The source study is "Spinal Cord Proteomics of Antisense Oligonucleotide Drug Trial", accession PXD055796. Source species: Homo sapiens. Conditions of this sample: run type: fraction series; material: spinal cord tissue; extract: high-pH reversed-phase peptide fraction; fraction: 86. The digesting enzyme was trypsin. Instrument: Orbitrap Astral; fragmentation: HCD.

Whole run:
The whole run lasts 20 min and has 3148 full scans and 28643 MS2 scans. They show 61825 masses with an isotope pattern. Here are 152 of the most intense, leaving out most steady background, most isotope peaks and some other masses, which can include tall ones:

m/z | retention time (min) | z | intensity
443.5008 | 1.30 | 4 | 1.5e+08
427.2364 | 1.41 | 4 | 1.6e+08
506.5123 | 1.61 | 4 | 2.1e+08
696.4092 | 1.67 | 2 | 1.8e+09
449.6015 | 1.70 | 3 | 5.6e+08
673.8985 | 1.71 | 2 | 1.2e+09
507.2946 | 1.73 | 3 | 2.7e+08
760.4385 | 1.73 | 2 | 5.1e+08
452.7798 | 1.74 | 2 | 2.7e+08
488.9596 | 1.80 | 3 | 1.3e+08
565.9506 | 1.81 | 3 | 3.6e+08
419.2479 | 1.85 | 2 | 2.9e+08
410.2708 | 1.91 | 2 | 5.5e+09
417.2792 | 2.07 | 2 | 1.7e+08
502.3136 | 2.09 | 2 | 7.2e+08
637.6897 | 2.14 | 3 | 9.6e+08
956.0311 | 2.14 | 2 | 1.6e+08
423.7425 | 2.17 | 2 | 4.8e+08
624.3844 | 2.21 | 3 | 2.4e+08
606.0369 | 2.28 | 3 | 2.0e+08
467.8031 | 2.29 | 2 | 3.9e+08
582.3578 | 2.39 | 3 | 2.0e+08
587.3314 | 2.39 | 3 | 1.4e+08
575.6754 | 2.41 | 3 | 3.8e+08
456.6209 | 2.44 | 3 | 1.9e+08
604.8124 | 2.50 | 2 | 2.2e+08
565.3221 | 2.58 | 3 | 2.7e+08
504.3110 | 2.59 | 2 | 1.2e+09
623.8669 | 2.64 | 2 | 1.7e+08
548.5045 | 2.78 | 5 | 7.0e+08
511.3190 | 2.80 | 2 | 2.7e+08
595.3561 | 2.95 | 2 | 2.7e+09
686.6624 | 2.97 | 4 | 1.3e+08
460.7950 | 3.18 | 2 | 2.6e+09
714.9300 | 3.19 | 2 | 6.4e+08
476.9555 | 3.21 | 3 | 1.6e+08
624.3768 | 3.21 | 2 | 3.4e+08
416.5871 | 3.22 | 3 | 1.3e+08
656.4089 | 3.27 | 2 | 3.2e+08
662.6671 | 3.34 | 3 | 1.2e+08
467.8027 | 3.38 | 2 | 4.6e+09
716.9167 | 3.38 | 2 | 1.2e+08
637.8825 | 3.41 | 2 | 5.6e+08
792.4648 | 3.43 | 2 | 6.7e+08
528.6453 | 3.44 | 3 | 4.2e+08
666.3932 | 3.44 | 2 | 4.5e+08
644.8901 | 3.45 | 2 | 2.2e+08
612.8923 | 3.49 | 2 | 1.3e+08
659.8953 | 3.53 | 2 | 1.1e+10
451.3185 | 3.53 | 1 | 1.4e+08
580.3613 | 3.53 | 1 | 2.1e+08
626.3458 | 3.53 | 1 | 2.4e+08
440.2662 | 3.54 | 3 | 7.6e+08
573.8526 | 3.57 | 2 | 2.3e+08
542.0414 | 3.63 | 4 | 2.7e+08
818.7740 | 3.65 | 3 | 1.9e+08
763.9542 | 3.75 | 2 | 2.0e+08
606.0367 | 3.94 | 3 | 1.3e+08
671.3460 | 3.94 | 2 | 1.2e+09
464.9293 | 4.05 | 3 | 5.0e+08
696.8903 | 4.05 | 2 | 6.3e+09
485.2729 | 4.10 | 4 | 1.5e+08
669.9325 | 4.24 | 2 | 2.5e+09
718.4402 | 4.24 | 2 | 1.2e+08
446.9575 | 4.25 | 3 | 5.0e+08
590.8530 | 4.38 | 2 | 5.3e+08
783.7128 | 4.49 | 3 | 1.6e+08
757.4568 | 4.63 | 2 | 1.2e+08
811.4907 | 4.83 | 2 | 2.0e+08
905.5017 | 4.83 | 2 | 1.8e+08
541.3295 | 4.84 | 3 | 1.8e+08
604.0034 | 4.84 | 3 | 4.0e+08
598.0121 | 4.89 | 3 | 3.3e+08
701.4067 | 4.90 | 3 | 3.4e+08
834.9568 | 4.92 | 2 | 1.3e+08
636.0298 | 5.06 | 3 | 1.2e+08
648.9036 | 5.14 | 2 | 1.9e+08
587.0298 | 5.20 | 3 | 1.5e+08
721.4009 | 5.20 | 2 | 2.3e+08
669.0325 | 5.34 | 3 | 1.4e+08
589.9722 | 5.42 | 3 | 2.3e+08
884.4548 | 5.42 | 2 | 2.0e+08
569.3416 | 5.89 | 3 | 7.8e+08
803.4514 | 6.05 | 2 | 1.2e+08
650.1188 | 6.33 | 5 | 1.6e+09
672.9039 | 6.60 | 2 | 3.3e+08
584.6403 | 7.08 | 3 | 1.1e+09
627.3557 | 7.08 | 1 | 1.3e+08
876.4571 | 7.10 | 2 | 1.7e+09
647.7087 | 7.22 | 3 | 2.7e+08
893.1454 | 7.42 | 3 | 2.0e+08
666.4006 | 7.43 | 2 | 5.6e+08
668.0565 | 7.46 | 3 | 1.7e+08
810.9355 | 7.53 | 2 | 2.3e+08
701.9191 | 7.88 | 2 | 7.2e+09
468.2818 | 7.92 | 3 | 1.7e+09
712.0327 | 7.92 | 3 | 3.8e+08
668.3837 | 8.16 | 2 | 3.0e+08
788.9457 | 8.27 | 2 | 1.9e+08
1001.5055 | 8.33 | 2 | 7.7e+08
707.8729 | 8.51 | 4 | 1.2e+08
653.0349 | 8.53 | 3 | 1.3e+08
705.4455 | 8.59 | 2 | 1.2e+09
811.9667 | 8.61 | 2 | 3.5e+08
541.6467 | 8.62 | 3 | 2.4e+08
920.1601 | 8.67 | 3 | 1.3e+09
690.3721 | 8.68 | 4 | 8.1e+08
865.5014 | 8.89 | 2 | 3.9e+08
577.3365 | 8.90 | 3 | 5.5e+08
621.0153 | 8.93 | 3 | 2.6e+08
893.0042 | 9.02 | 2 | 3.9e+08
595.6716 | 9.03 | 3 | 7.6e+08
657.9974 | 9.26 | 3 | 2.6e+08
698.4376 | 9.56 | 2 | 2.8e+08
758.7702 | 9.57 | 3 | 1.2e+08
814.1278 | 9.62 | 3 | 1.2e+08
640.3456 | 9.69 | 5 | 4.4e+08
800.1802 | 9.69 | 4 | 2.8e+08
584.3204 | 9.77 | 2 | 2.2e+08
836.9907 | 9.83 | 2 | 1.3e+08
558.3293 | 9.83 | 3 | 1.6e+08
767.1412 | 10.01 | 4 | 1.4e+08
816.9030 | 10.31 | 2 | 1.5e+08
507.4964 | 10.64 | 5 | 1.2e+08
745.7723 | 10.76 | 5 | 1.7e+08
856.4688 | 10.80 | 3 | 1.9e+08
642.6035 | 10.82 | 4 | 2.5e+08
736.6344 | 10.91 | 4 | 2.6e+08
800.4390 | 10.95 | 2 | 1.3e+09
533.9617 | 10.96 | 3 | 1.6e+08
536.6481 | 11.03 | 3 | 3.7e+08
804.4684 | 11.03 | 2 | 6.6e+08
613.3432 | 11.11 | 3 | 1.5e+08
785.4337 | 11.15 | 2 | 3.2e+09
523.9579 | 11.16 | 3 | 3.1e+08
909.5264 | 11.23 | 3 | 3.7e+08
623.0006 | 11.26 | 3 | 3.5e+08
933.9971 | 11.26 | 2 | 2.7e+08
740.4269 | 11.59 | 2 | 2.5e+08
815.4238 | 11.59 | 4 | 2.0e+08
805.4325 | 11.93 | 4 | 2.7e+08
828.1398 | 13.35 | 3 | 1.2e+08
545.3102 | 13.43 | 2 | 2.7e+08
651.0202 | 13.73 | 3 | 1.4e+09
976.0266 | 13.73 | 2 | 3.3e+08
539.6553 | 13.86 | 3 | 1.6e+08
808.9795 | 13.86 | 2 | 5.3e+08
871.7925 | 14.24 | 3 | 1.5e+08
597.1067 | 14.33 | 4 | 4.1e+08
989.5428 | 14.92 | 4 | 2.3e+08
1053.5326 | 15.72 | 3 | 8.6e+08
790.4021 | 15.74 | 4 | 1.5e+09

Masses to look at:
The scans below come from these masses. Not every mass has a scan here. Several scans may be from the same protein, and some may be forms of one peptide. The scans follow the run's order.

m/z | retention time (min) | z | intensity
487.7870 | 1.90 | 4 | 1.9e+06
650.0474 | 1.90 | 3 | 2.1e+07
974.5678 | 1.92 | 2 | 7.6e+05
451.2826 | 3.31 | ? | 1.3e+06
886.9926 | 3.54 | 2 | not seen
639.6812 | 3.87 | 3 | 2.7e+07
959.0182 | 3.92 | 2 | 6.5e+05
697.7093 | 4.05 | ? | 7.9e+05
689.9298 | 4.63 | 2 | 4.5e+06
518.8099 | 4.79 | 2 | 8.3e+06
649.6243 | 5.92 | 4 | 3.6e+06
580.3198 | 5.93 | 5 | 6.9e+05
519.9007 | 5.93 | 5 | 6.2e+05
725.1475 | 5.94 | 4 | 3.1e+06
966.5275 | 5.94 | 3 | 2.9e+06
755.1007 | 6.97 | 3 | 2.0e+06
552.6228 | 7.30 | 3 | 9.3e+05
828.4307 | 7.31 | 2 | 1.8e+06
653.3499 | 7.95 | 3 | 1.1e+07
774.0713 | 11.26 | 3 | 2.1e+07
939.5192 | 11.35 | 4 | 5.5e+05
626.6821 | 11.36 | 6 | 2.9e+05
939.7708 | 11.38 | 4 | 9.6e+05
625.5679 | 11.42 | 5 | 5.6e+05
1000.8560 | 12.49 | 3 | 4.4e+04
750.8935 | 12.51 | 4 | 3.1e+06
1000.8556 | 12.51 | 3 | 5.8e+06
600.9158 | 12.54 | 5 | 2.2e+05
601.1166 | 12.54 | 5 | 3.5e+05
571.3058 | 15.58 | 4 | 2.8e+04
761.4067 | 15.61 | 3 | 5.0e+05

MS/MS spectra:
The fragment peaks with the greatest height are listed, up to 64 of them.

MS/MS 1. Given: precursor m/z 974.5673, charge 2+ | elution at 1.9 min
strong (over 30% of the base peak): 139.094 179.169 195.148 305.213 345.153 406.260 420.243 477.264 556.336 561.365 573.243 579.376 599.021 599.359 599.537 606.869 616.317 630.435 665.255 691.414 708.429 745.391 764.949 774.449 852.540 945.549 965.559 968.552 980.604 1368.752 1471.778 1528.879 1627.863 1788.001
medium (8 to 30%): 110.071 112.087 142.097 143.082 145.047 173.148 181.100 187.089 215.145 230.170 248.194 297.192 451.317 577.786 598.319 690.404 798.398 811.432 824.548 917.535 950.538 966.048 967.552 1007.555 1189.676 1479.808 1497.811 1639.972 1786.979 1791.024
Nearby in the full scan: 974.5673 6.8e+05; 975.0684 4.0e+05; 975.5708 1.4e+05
Interpretation: [TMTpro]-DK[TMTpro]QPYEQK[TMTpro]
Chance of being right: 0.95
Annotation:
y7+ 1528.88
b2+ 852.54
b3+ 980.60
y5+ 968.55
y2-H2O+ 561.37
y2+ 579.38
intact tag 305.21
parent-H2O++ 965.56
y3+ 708.43
y7++ 764.95
b1+ 420.24
b7+ 1497.81
y5-H2O+ 950.54
parent-NH3++ 966.05
y1+ 451.32
b7-H2O+ 1479.81
y3-H2O+ 690.40
a2+ 824.55

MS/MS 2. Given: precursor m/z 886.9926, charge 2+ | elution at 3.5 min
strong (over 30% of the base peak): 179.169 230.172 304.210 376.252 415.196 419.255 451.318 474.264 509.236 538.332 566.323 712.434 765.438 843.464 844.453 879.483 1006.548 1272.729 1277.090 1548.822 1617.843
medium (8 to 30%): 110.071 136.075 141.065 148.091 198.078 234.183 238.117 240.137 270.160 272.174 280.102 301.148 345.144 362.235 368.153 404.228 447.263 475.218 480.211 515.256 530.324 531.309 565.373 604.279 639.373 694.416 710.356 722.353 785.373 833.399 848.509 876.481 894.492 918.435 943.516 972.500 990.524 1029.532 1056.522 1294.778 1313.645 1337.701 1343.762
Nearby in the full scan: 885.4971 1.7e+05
Interpretation: [TMTpro]-GGFTVQNEANK[TMTpro]
Chance of being right: 0.99
Annotation:
a3+ 538.33
y4+ 765.44
y1+ 451.32
b2+ 419.26
y5+ 879.48
b3+ 566.32
b6+ 894.49
b1+ 362.24
b6-H2O+ 876.48
y9-NH3+ 1337.70
b7-H2O+ 990.52

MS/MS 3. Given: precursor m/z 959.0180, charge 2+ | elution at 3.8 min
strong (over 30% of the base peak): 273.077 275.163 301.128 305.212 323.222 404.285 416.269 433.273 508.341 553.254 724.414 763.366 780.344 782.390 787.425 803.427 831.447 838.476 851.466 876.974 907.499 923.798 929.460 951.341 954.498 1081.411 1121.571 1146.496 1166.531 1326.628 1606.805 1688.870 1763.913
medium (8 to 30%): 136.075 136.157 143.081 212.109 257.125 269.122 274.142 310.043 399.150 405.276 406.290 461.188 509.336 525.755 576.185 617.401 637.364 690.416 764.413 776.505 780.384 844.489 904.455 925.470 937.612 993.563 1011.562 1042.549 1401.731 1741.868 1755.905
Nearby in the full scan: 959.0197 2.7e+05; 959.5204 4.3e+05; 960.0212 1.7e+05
Interpretation: [TMTpro]-QGFGNVATNTDGK[TMTpro]
Chance of being right: 0.99
Annotation:
b1+ 433.27
y4+ 724.41
y2+ 508.34
b6+ 907.50
a1+ 405.28
b3+ 637.36

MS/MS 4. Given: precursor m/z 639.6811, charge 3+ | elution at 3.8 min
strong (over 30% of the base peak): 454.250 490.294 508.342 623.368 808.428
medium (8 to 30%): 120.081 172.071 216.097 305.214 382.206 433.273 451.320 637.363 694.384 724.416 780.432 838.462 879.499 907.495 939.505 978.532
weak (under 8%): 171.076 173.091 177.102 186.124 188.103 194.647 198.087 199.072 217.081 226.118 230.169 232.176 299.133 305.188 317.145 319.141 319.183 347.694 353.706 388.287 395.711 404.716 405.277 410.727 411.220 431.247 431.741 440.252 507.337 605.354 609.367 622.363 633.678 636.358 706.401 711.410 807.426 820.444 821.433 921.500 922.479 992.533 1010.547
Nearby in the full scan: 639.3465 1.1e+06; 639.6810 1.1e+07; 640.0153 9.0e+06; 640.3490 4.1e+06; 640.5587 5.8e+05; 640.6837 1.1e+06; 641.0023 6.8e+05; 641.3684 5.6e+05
The same neutral mass as scan 3, at another charge and at about the same time. Shared peaks include that scan's b1+, b3+, b6+, y2+ and y4+.
Interpretation: [TMTpro]-QGFGNVATNTDGK[TMTpro]
Chance of being right: 0.99
Annotation:
b5+ 808.43
y2+ 508.34
y3+ 623.37
b2+ 490.29
b3+ 637.36
b4+ 694.38
b1+ 433.27
b6+ 907.50
imm(F) 120.08
y4+ 724.42
y1+ 451.32
internal TN 216.10
b7+ 978.53
a5+ 780.43
y5+ 838.46
intact tag 305.21
a6+ 879.50
internal GN 172.07
y6+ 939.51
y5-NH3+ 821.43
internal TD-H2O 199.07
y5-H2O++ 410.73
a3+ 609.37
y6-NH3+ 922.48
y6-H2O+ 921.50
y5-NH3++ 411.22
y5-H2O+ 820.44
internal AT 173.09
internal TNT 317.15
internal TD 217.08
y3-H2O+ 605.35
y4-H2O+ 706.40
internal FGN 319.14
a1+ 405.28
parent-H2O+++ 633.68
internal TN-H2O 198.09
y7-H2O+ 992.53
internal TN-CO 188.10
internal TNT-H2O 299.13
y7+ 1010.55
y4-H2O++ 353.71

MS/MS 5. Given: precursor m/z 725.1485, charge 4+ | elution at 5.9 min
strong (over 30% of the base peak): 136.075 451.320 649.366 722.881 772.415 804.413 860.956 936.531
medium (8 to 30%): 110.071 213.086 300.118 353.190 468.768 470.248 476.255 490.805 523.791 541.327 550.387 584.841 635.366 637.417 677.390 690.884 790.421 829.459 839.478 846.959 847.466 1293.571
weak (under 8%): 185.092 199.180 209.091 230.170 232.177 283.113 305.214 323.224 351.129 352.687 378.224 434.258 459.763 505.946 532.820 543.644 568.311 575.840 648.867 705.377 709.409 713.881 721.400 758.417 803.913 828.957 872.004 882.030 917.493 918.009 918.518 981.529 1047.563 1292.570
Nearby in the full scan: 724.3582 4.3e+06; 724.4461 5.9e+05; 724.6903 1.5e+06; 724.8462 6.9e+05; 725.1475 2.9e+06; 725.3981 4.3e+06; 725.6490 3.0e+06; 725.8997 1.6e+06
Interpretation: [TMTpro]-K[TMTpro]GGETSEM[Oxidation]YLIQPDSSVK[TMTpro]
Chance of being right: 0.99
Annotation:
b8++ 722.88
b9++ 804.41
b7++ 649.37
y1+ 451.32
y6+ 936.53
imm(Y) 136.08
b10++ 860.96
b5++ 541.33
y2+ 550.39
b6++ 584.84
y3+ 637.42
y6++ 468.77
internal PD 213.09
y5+ 839.48
y7-H2O++ 523.79
internal PDS 300.12
b4++ 490.81
b12++ 981.53
y6-H2O+ 918.52
internal PD-CO 185.09
b6-H2O++ 575.84
b8-H2O++ 713.88
y7-NH3+ 1047.56
b11++ 917.49
y6-H2O++ 459.76
b5-NH3++ 532.82
intact tag 305.21

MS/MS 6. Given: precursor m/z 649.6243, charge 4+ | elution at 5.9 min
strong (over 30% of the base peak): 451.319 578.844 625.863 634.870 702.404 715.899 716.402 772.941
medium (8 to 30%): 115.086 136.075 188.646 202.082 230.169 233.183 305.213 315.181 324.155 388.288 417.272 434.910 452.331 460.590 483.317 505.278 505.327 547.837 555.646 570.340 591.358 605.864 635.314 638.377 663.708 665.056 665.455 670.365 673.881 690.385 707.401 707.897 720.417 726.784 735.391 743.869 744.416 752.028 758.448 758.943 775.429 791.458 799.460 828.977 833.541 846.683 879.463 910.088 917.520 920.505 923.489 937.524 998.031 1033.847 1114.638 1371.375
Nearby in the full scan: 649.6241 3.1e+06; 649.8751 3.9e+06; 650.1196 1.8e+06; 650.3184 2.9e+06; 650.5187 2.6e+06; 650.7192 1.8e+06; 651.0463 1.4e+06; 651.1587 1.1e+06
Interpretation: [TMTpro]-VK[TMTpro]EESSYILESN[Deamidated]RK[TMTpro]
Chance of being right: 0.85
Other contenders: [TMTpro]-VK[TMTpro]EESSYILESNRK[TMTpro] at M+1 - 0.05
A deamidated peptide is hard to tell from a heavier isotope of the unmodified one.
Annotation (first sequence):
b7++ 716.40
y1+ 451.32
b8++ 772.94
b6++ 634.87
b6-H2O++ 625.86
imm(Y) 136.08
b5++ 591.36
y9++ 707.90
b7-H2O++ 707.40
b3++ 483.32
b11++ 937.52
b4++ 547.84
y5-H2O+ 920.51
intact tag 305.21

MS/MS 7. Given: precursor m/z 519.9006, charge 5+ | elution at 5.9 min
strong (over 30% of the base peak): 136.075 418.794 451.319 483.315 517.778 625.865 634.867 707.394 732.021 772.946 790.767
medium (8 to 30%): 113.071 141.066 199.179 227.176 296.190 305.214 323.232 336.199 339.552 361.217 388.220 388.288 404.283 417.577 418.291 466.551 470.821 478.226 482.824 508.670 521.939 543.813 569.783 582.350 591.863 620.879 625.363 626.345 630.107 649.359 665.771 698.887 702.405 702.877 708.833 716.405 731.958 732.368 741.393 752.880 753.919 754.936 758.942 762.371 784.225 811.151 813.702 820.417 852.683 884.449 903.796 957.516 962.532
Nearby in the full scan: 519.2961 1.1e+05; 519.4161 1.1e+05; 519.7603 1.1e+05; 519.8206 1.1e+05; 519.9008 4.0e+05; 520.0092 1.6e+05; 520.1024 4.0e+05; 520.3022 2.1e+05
Same neutral mass as scan 6, in a different charge state and at about the same time. Shared peaks include that scan's b3++, b6++, b7++, b8++ and y1+.
Interpretation: [TMTpro]-VK[TMTpro]EESSYILESN[Deamidated]RK[TMTpro]
Chance of being right: 0.80
Other contenders: [TMTpro]-VK[TMTpro]EESSYILESNRK[TMTpro] at M+1 - 0.10
A deamidated peptide is hard to tell from a heavier isotope of the unmodified one.
Annotation (first sequence):
y1+ 451.32
imm(Y) 136.08
b8++ 772.95
b6-H2O++ 625.87
b7-H2O++ 707.39
b3++ 483.32
b6++ 634.87
b2++ 418.79
b5-H2O++ 582.35
b1+ 404.28
intact tag 305.21
y9-H2O++ 698.89
b7++ 716.41

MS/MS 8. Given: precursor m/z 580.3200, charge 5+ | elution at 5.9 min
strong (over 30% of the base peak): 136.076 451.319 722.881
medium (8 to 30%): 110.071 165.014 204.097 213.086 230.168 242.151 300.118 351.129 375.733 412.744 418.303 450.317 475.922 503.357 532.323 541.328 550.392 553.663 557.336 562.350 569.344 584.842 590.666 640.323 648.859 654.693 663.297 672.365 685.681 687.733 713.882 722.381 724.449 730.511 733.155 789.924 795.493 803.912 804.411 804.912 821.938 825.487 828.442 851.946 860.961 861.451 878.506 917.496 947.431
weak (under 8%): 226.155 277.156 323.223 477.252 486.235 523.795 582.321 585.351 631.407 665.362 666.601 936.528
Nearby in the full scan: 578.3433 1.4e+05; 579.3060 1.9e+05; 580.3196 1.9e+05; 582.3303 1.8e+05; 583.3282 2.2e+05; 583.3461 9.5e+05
Same neutral mass as scan 5, in a different charge state and at about the same time. The peaks in common include that scan's b6++, b8++, b9++, b10++, b11++, y1+, y2+ and y6+.
Interpretation: [TMTpro]-K[TMTpro]GGETSEM[Oxidation]YLIQPDSSVK[TMTpro]
Chance of being right: 0.99
Annotation:
y1+ 451.32
imm(Y) 136.08
b8++ 722.88
b5++ 541.33
b11++ 917.50
b6++ 584.84
b9++ isotope 804.91
b5-H2O++ 532.32
b8-H2O++ 713.88
b9++ 804.41
internal PDS 300.12
y4+ 724.45
b10-H2O++ 851.95
b10++ 860.96
y2+ 550.39
y6+ 936.53
y7-H2O++ 523.80

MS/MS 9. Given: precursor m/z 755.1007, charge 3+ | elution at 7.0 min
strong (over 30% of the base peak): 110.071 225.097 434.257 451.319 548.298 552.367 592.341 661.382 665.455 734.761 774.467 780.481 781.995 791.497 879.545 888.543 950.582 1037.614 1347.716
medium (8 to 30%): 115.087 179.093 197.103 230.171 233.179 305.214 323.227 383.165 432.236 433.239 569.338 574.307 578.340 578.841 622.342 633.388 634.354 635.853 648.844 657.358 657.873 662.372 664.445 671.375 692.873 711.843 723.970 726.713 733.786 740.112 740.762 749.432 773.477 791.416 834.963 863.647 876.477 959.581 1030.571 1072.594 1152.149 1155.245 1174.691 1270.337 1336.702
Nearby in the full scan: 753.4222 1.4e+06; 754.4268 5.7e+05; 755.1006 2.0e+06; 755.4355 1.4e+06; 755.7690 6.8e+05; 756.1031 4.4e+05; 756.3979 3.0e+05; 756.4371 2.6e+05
Interpretation: [TMTpro]-ENILR[Deamidated]ASHSAVDITK[TMTpro]
Chance of being right: 0.90
Annotation:
b4+ 774.47
y2+ 552.37
b3+ 661.38
imm(H) 110.07
y1+ 451.32
y5+ 879.55
y4+ 780.48
y7+ 1037.61
b2+ 548.30
y6+ 950.58
y3+ 665.46
internal SH 225.10
b1+ 434.26
b9++ 657.36
b10++ 692.87
a3+ 633.39
internal SH-CO 197.10
parent-NH3+++ 749.43
b12-NH3++ 791.42
intact tag 305.21
b9-NH3++ 648.84
y10-H2O++ 657.87
internal ASHS 383.17
b7-NH3+ 1072.59

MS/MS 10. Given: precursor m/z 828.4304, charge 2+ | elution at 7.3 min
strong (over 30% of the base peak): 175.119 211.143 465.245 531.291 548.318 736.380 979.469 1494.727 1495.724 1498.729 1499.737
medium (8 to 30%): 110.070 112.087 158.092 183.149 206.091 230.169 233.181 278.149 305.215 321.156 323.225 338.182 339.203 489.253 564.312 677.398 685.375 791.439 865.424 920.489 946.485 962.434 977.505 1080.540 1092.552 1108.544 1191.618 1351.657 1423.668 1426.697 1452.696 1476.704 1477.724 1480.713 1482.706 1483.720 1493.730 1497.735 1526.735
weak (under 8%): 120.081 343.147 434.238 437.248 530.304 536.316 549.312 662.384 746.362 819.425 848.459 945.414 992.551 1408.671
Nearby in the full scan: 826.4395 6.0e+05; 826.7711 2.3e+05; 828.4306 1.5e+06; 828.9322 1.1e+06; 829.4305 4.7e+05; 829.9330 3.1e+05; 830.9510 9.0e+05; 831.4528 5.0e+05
Interpretation: [TMTpro]-C[Carbamidomethyl]VLNEGMPIYR
Chance of being right: 0.99
Annotation:
y6+ 736.38
b1+ 465.25
y1+ 175.12
y4-NH3+ 531.29
y8+ 979.47
internal PI 211.14
y4+ 548.32
y2-NH3+ 321.16
b2+ 564.31
b7+ 1108.54
y9+ 1092.55
intact tag 305.22
y7+ 865.42
imm(R-NH3) 112.09
internal PI-CO 183.15
b3+ 677.40
b4+ 791.44
y10+ 1191.62
b5+ 920.49
b6+ 977.51
y8-NH3+ 962.43
y1-NH3+ 158.09
y2+ 338.18
a1+ 437.25
y3-NH3+ 434.24
parent-H2O++ 819.43
y4-H2O+ 530.30
a2+ 536.32

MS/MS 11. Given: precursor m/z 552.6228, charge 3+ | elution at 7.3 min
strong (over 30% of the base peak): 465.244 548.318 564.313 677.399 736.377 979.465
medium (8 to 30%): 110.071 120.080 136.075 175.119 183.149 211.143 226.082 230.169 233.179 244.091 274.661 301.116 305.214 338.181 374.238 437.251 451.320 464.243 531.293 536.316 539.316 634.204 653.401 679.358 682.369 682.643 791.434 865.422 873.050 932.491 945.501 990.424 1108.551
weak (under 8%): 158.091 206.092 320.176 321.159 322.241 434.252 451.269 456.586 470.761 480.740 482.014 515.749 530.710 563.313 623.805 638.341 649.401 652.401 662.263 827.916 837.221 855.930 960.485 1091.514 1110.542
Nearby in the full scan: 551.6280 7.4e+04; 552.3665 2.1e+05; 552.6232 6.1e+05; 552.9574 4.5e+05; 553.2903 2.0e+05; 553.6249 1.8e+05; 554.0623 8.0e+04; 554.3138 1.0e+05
The same neutral mass as scan 10, in a different charge state and at about the same time. Recurring here: scan 10's b4+, b7+, y1+, y2+, y4+, y6+, y7+ and y8+.
Interpretation: [TMTpro]-C[Carbamidomethyl]VLNEGMPIYR
Chance of being right: 0.99
Annotation:
y4+ 548.32
b2+ 564.31
b1+ 465.24
y6+ 736.38
y8+ 979.47
b3+ 677.40
y4++ 274.66
internal PI-CO 183.15
imm(Y) 136.08
a2+ 536.32
y1+ 175.12
y2+ 338.18
b4+ 791.43
y7+ 865.42
y4-NH3+ 531.29
y5+ 679.36
internal PI 211.14
a1+ 437.25
internal NE-H2O 226.08
internal NEG 301.12
intact tag 305.21
b7+ 1108.55
internal NE 244.09
y3+ 451.27
a3+ 649.40
b6-NH3+ 960.49
y2-NH3+ 321.16
y1-NH3+ 158.09
b7-NH3+ 1091.51

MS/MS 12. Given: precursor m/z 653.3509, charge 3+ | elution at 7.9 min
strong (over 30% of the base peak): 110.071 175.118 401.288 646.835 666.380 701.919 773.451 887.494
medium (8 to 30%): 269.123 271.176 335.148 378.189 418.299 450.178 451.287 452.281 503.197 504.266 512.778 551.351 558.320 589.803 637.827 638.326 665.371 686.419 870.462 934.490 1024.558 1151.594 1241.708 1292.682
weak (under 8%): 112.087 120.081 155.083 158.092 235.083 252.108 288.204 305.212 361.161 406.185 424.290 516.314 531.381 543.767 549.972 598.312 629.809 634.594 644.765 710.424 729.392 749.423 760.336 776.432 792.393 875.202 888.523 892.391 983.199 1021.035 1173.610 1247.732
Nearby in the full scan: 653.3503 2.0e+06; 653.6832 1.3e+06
Interpretation: [TMTpro]-FVDPGNHNSGIDLLR
Chance of being right: 0.99
Annotation:
b3+ 666.38
imm(H) 110.07
y1+ 175.12
y8+ 887.49
y7+ 773.45
y3+ 401.29
y12++ 646.84
b1+ 452.28
y12-NH3++ 638.33
y6+ 686.42
b6+ 934.49
internal PGN 269.12
b2+ 551.35
y9++ 512.78
y12+ 1292.68
y12-H2O++ 637.83
y9+ 1024.56
y8-NH3+ 870.46
y2-NH3+ 271.18
y11-NH3++ 589.80
y9-NH3++ 504.27
internal NH 252.11
y4+ 516.31
imm(F) 120.08
internal PG 155.08
a1+ 424.29
internal PGNH 406.19
imm(R-NH3) 112.09
y11++ 598.31
intact tag 305.21
y1-NH3+ 158.09
y2+ 288.20

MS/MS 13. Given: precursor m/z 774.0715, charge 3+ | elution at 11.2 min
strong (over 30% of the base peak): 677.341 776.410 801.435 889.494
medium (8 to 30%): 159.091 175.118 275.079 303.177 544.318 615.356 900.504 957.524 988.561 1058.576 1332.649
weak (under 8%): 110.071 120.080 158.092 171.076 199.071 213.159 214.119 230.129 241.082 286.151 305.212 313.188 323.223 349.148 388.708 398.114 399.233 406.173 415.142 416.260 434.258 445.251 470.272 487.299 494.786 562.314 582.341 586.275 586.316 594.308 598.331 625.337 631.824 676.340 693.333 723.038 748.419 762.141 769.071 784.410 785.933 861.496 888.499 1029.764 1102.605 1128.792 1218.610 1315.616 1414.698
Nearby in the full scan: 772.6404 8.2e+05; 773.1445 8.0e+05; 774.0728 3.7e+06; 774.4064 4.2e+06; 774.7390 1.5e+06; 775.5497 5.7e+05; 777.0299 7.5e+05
Interpretation: [TMTpro]-EGADVIVNC[Carbamidomethyl]TGVWAGALQR
Chance of being right: 0.99
Annotation:
b4+ 677.34
b5+ 776.41
y7+ 801.44
b6+ 889.49
y9+ 957.52
y6+ 615.36
y10+ 1058.58
y5+ 544.32
y12+ 1332.65
b7+ 988.56
y1+ 175.12
imm(W) 159.09
y8+ 900.50
y2+ 303.18
internal NC[Carbamidomethyl] 275.08
y2-NH3+ 286.15
b3+ 562.31
internal VN 214.12
a5+ 748.42
y11+ 1218.61
y7-NH3+ 784.41
b1+ 434.26
y3-NH3+ 399.23
a6+ 861.50
y4-NH3+ 470.27
y4+ 487.30
y12-NH3+ 1315.62
intact tag 305.21
b8+ 1102.61
y13-NH3+ 1414.70
y3+ 416.26
y6-NH3+ 598.33
internal ALQ 313.19
y1-NH3+ 158.09
internal VI 213.16

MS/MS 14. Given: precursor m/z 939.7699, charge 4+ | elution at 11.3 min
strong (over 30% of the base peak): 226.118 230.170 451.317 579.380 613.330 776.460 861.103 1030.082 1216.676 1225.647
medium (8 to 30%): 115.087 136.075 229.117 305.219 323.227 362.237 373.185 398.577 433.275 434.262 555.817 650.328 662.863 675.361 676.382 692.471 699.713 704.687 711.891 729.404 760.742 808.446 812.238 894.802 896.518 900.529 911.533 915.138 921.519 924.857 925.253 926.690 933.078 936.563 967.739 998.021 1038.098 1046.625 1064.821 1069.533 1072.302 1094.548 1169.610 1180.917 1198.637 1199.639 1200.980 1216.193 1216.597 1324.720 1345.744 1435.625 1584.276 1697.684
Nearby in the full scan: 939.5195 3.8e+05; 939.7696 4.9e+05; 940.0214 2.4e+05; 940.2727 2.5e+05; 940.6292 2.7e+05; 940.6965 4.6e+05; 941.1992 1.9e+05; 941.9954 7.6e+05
Interpretation: [TMTpro]-EK[TMTpro]EDDVPQFTSAGENFDK[TMTpro]LLAGK[TMTpro] at M+1
Chance of being right: 0.90
Annotation:
b5++ 613.33
y3+ 579.38
b5+ 1225.65
y1+ 451.32
y14++ 1030.08
b6++ 662.86
b4++ 555.82
b1+ 434.26
y11++ 900.53
y17++ 1216.19
b6+ 1324.72
y4+ 692.47
internal PQF 373.19
b13-H2O++ 998.02

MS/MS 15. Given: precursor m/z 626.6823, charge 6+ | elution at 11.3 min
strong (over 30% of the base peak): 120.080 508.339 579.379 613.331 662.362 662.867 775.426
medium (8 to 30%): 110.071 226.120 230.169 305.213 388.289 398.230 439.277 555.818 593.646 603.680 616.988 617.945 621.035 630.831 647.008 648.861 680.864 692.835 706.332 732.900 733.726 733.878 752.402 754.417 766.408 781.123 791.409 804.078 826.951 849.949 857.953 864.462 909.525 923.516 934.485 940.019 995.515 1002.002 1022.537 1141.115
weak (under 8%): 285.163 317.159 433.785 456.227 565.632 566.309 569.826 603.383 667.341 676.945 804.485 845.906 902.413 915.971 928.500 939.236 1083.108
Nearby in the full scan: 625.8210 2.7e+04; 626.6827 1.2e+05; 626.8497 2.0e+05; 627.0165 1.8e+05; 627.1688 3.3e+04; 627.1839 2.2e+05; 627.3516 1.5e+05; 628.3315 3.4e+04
Interpretation: [TMTpro]-EK[TMTpro]EDDVPQFTSAGENFDK[TMTpro]LLAGK[TMTpro]
Chance of being right: 0.90
Annotation:
b5++ 613.33
b6++ 662.87
y2+ 508.34
y3+ 579.38
imm(F) 120.08
b8++ 775.43
intact tag 305.21
b11-NH3++ 934.49
b4++ 555.82
b8-H2O++ 766.41
y7++ 676.95
b2++ 433.79

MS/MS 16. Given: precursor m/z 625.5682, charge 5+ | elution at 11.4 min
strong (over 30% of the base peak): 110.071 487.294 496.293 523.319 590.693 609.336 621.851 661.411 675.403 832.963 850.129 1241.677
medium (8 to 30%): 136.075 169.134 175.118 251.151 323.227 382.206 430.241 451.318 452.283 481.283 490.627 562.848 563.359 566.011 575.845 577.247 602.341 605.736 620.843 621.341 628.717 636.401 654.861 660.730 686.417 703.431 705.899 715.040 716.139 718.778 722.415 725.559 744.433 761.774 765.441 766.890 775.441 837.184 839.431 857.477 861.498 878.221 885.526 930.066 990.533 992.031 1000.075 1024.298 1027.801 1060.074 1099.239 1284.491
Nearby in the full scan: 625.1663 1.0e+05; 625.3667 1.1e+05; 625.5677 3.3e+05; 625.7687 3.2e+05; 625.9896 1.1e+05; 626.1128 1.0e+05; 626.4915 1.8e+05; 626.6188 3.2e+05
Interpretation: [TMTpro]-FRFALPSPQHILGLPVGQHIYLSAR at M+2
Chance of being right: 0.25
Other contenders: none of these - 0.75
Annotation:
y5+ 609.34
imm(H) 110.07
y6+ 722.42
y11++ isotope 621.34
y7++ 430.24
y11++ 620.84
imm(Y) 136.08
b1+ 452.28
y1+ 175.12
internal PVGQ 382.21
y13++ 705.90
b8-NH3++ 602.34
y18++ 1000.08

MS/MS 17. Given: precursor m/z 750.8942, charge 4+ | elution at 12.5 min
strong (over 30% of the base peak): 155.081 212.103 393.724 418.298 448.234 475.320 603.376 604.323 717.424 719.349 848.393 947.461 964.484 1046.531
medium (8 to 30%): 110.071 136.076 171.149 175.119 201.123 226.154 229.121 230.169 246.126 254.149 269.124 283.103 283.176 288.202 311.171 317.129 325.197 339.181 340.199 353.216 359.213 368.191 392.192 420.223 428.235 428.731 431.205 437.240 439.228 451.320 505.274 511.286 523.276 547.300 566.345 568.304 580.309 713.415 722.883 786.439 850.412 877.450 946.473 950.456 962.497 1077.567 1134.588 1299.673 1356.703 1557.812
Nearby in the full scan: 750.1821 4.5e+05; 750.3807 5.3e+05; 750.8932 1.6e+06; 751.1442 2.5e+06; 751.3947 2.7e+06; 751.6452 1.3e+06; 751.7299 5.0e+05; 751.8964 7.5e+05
Interpretation: [TMTpro]-IGQNC[Carbamidomethyl]SIGPNVSLGPGVVVEDGVC[Carbamidomethyl]IR
Chance of being right: 0.99
Annotation:
y5+ 604.32
b1+ 418.30
y8+ 947.46
y7+ 848.39
b3+ 603.38
y6+ 719.35
internal PN 212.10
y9+ 1046.53
y3+ 448.23
b4+ 717.42
b6+ 964.48
internal GP 155.08
b2+ 475.32
y13+ 1356.70
b7+ 1077.57
b6-H2O+ 946.47
y1+ 175.12
y12+ 1299.67
internal GPN 269.12
y3-NH3+ 431.21
b8+ 1134.59
internal GPNV 368.19
internal PNV 311.17
internal PGV 254.15
b5+ 877.45
internal PNVSL 511.29
internal PNVSLG 568.30
internal SI 201.12
y2+ 288.20
internal GVC[Carbamidomethyl] 317.13
y19++ 962.50
y4+ 547.30
internal PGVV 353.22

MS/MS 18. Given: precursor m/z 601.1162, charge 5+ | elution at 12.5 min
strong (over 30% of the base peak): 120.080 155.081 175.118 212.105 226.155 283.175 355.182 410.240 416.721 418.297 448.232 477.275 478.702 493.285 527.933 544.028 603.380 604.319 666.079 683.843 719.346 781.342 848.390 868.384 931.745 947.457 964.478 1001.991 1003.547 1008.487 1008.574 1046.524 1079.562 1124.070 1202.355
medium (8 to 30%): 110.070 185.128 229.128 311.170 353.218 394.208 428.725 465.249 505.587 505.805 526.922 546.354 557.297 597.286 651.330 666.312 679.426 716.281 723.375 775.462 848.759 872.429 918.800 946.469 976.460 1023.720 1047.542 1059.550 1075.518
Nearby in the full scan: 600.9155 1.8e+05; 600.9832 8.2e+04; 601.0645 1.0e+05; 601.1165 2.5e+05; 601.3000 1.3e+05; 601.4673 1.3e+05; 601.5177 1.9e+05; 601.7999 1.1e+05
Interpretation: [TMTpro]-IGQNC[Carbamidomethyl]SIGPNVSLGPGVVVEDGVC[Carbamidomethyl]IR at M+1
Chance of being right: 0.90
Annotation:
y5+ 604.32
b3+ 603.38
b1+ 418.30
y6+ 719.35
y7+ 848.39
y9+ 1046.52
y3+ 448.23
y8+ 947.46
b6+ 964.48
y1+ 175.12
b6-H2O+ 946.47
b7-H2O+ 1059.55
internal PNV 311.17
internal PGVV 353.22

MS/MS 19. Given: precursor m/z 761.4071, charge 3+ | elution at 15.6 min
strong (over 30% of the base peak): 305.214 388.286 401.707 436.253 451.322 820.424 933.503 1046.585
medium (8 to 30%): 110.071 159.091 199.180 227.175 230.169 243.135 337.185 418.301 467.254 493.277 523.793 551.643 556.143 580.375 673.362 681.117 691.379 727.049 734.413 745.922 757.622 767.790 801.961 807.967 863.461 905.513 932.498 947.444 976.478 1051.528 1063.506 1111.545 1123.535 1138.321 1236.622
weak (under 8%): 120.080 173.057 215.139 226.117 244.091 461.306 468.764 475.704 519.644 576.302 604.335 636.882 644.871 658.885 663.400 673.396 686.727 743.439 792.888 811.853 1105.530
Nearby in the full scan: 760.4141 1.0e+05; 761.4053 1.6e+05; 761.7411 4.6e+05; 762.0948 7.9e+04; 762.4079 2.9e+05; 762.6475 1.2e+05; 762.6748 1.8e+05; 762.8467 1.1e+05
Interpretation: [TMTpro]-MGPTELLIEMED[Dehydrated]WK[TMTpro]
Chance of being right: 0.85
Other contenders: none of these - 0.15
Annotation:
b5+ 820.42
b6+ 933.50
intact tag 305.21
b7+ 1046.59
b1+ 436.25
y1+ 451.32
b2+ 493.28
y4+ 863.46
imm(W) 159.09
y6+ 1123.54
b4+ 691.38
internal EL 243.14
y3+ 734.41
y7+ 1236.62
internal LL-CO 199.18
b4-H2O+ 673.36
internal LL 227.18
a6+ 905.51
y5-H2O+ 976.48
y6-H2O+ 1105.53
internal EL-CO 215.14

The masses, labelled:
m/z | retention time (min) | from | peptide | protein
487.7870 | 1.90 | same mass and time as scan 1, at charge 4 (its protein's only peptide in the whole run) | [TMTpro]-DK[TMTpro]QPYEQK[TMTpro] | HMGB2 (rests on one peptide)
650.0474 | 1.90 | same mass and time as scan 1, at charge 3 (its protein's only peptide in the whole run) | [TMTpro]-DK[TMTpro]QPYEQK[TMTpro] | HMGB2 (rests on one peptide)
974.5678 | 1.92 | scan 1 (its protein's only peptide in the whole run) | [TMTpro]-DK[TMTpro]QPYEQK[TMTpro] | HMGB2 (rests on one peptide)
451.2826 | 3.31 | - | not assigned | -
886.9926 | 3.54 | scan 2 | [TMTpro]-GGFTVQNEANK[TMTpro] | FGB
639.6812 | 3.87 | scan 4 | [TMTpro]-QGFGNVATNTDGK[TMTpro] | FGB
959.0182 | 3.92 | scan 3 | [TMTpro]-QGFGNVATNTDGK[TMTpro] | FGB
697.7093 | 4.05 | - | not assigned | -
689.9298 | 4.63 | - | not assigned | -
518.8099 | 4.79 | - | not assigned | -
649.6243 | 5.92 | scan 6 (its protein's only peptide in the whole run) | [TMTpro]-VK[TMTpro]EESSYILESN[Deamidated]RK[TMTpro] | RUFY3 (rests on one peptide)
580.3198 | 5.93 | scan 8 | [TMTpro]-K[TMTpro]GGETSEM[Oxidation]YLIQPDSSVK[TMTpro] | FGB
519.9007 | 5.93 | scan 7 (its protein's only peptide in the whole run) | [TMTpro]-VK[TMTpro]EESSYILESN[Deamidated]RK[TMTpro] (uncertain) | RUFY3 (rests on one peptide)
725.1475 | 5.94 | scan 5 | [TMTpro]-K[TMTpro]GGETSEM[Oxidation]YLIQPDSSVK[TMTpro] | FGB
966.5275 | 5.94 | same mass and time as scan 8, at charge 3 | [TMTpro]-K[TMTpro]GGETSEM[Oxidation]YLIQPDSSVK[TMTpro] | FGB
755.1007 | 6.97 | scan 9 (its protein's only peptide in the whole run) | [TMTpro]-ENILR[Deamidated]ASHSAVDITK[TMTpro] | GPHN (rests on one peptide)
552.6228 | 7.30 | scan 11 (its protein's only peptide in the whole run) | [TMTpro]-C[Carbamidomethyl]VLNEGMPIYR | DNAJA1 (rests on one peptide)
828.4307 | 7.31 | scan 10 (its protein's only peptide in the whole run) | [TMTpro]-C[Carbamidomethyl]VLNEGMPIYR | DNAJA1 (rests on one peptide)
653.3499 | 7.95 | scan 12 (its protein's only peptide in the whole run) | [TMTpro]-FVDPGNHNSGIDLLR | CLDND1 (rests on one peptide)
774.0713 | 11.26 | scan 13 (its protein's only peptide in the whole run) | [TMTpro]-EGADVIVNC[Carbamidomethyl]TGVWAGALQR | DAO (rests on one peptide)
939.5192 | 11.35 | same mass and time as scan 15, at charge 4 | [TMTpro]-EK[TMTpro]EDDVPQFTSAGENFDK[TMTpro]LLAGK[TMTpro] | LAP3
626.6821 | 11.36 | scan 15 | [TMTpro]-EK[TMTpro]EDDVPQFTSAGENFDK[TMTpro]LLAGK[TMTpro] | LAP3
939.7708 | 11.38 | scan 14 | [TMTpro]-EK[TMTpro]EDDVPQFTSAGENFDK[TMTpro]LLAGK[TMTpro] at M+1 | LAP3
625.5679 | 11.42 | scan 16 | [TMTpro]-FRFALPSPQHILGLPVGQHIYLSAR at M+2 (only a guess) | CYB5R3, if the peptide is right
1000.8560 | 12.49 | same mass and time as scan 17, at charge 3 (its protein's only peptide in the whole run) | [TMTpro]-IGQNC[Carbamidomethyl]SIGPNVSLGPGVVVEDGVC[Carbamidomethyl]IR | GMPPB (rests on one peptide)
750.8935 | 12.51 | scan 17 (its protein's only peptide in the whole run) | [TMTpro]-IGQNC[Carbamidomethyl]SIGPNVSLGPGVVVEDGVC[Carbamidomethyl]IR | GMPPB (rests on one peptide)
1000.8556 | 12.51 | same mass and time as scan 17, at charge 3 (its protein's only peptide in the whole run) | [TMTpro]-IGQNC[Carbamidomethyl]SIGPNVSLGPGVVVEDGVC[Carbamidomethyl]IR | GMPPB (rests on one peptide)
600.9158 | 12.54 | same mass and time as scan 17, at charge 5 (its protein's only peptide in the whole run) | [TMTpro]-IGQNC[Carbamidomethyl]SIGPNVSLGPGVVVEDGVC[Carbamidomethyl]IR | GMPPB (rests on one peptide)
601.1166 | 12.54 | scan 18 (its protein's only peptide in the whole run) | [TMTpro]-IGQNC[Carbamidomethyl]SIGPNVSLGPGVVVEDGVC[Carbamidomethyl]IR at M+1 | GMPPB (rests on one peptide)
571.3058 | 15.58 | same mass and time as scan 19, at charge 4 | [TMTpro]-MGPTELLIEMED[Dehydrated]WK[TMTpro] | FGB
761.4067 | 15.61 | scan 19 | [TMTpro]-MGPTELLIEMED[Dehydrated]WK[TMTpro] | FGB

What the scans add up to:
- Scans 2, 3, 4, 5, 8 and 19: 4 peptides of Fibrinogen beta chain (FGB, P02675). These scans cover residues 247-264, 301-313, 335-348 and 357-367 of its 491 residues.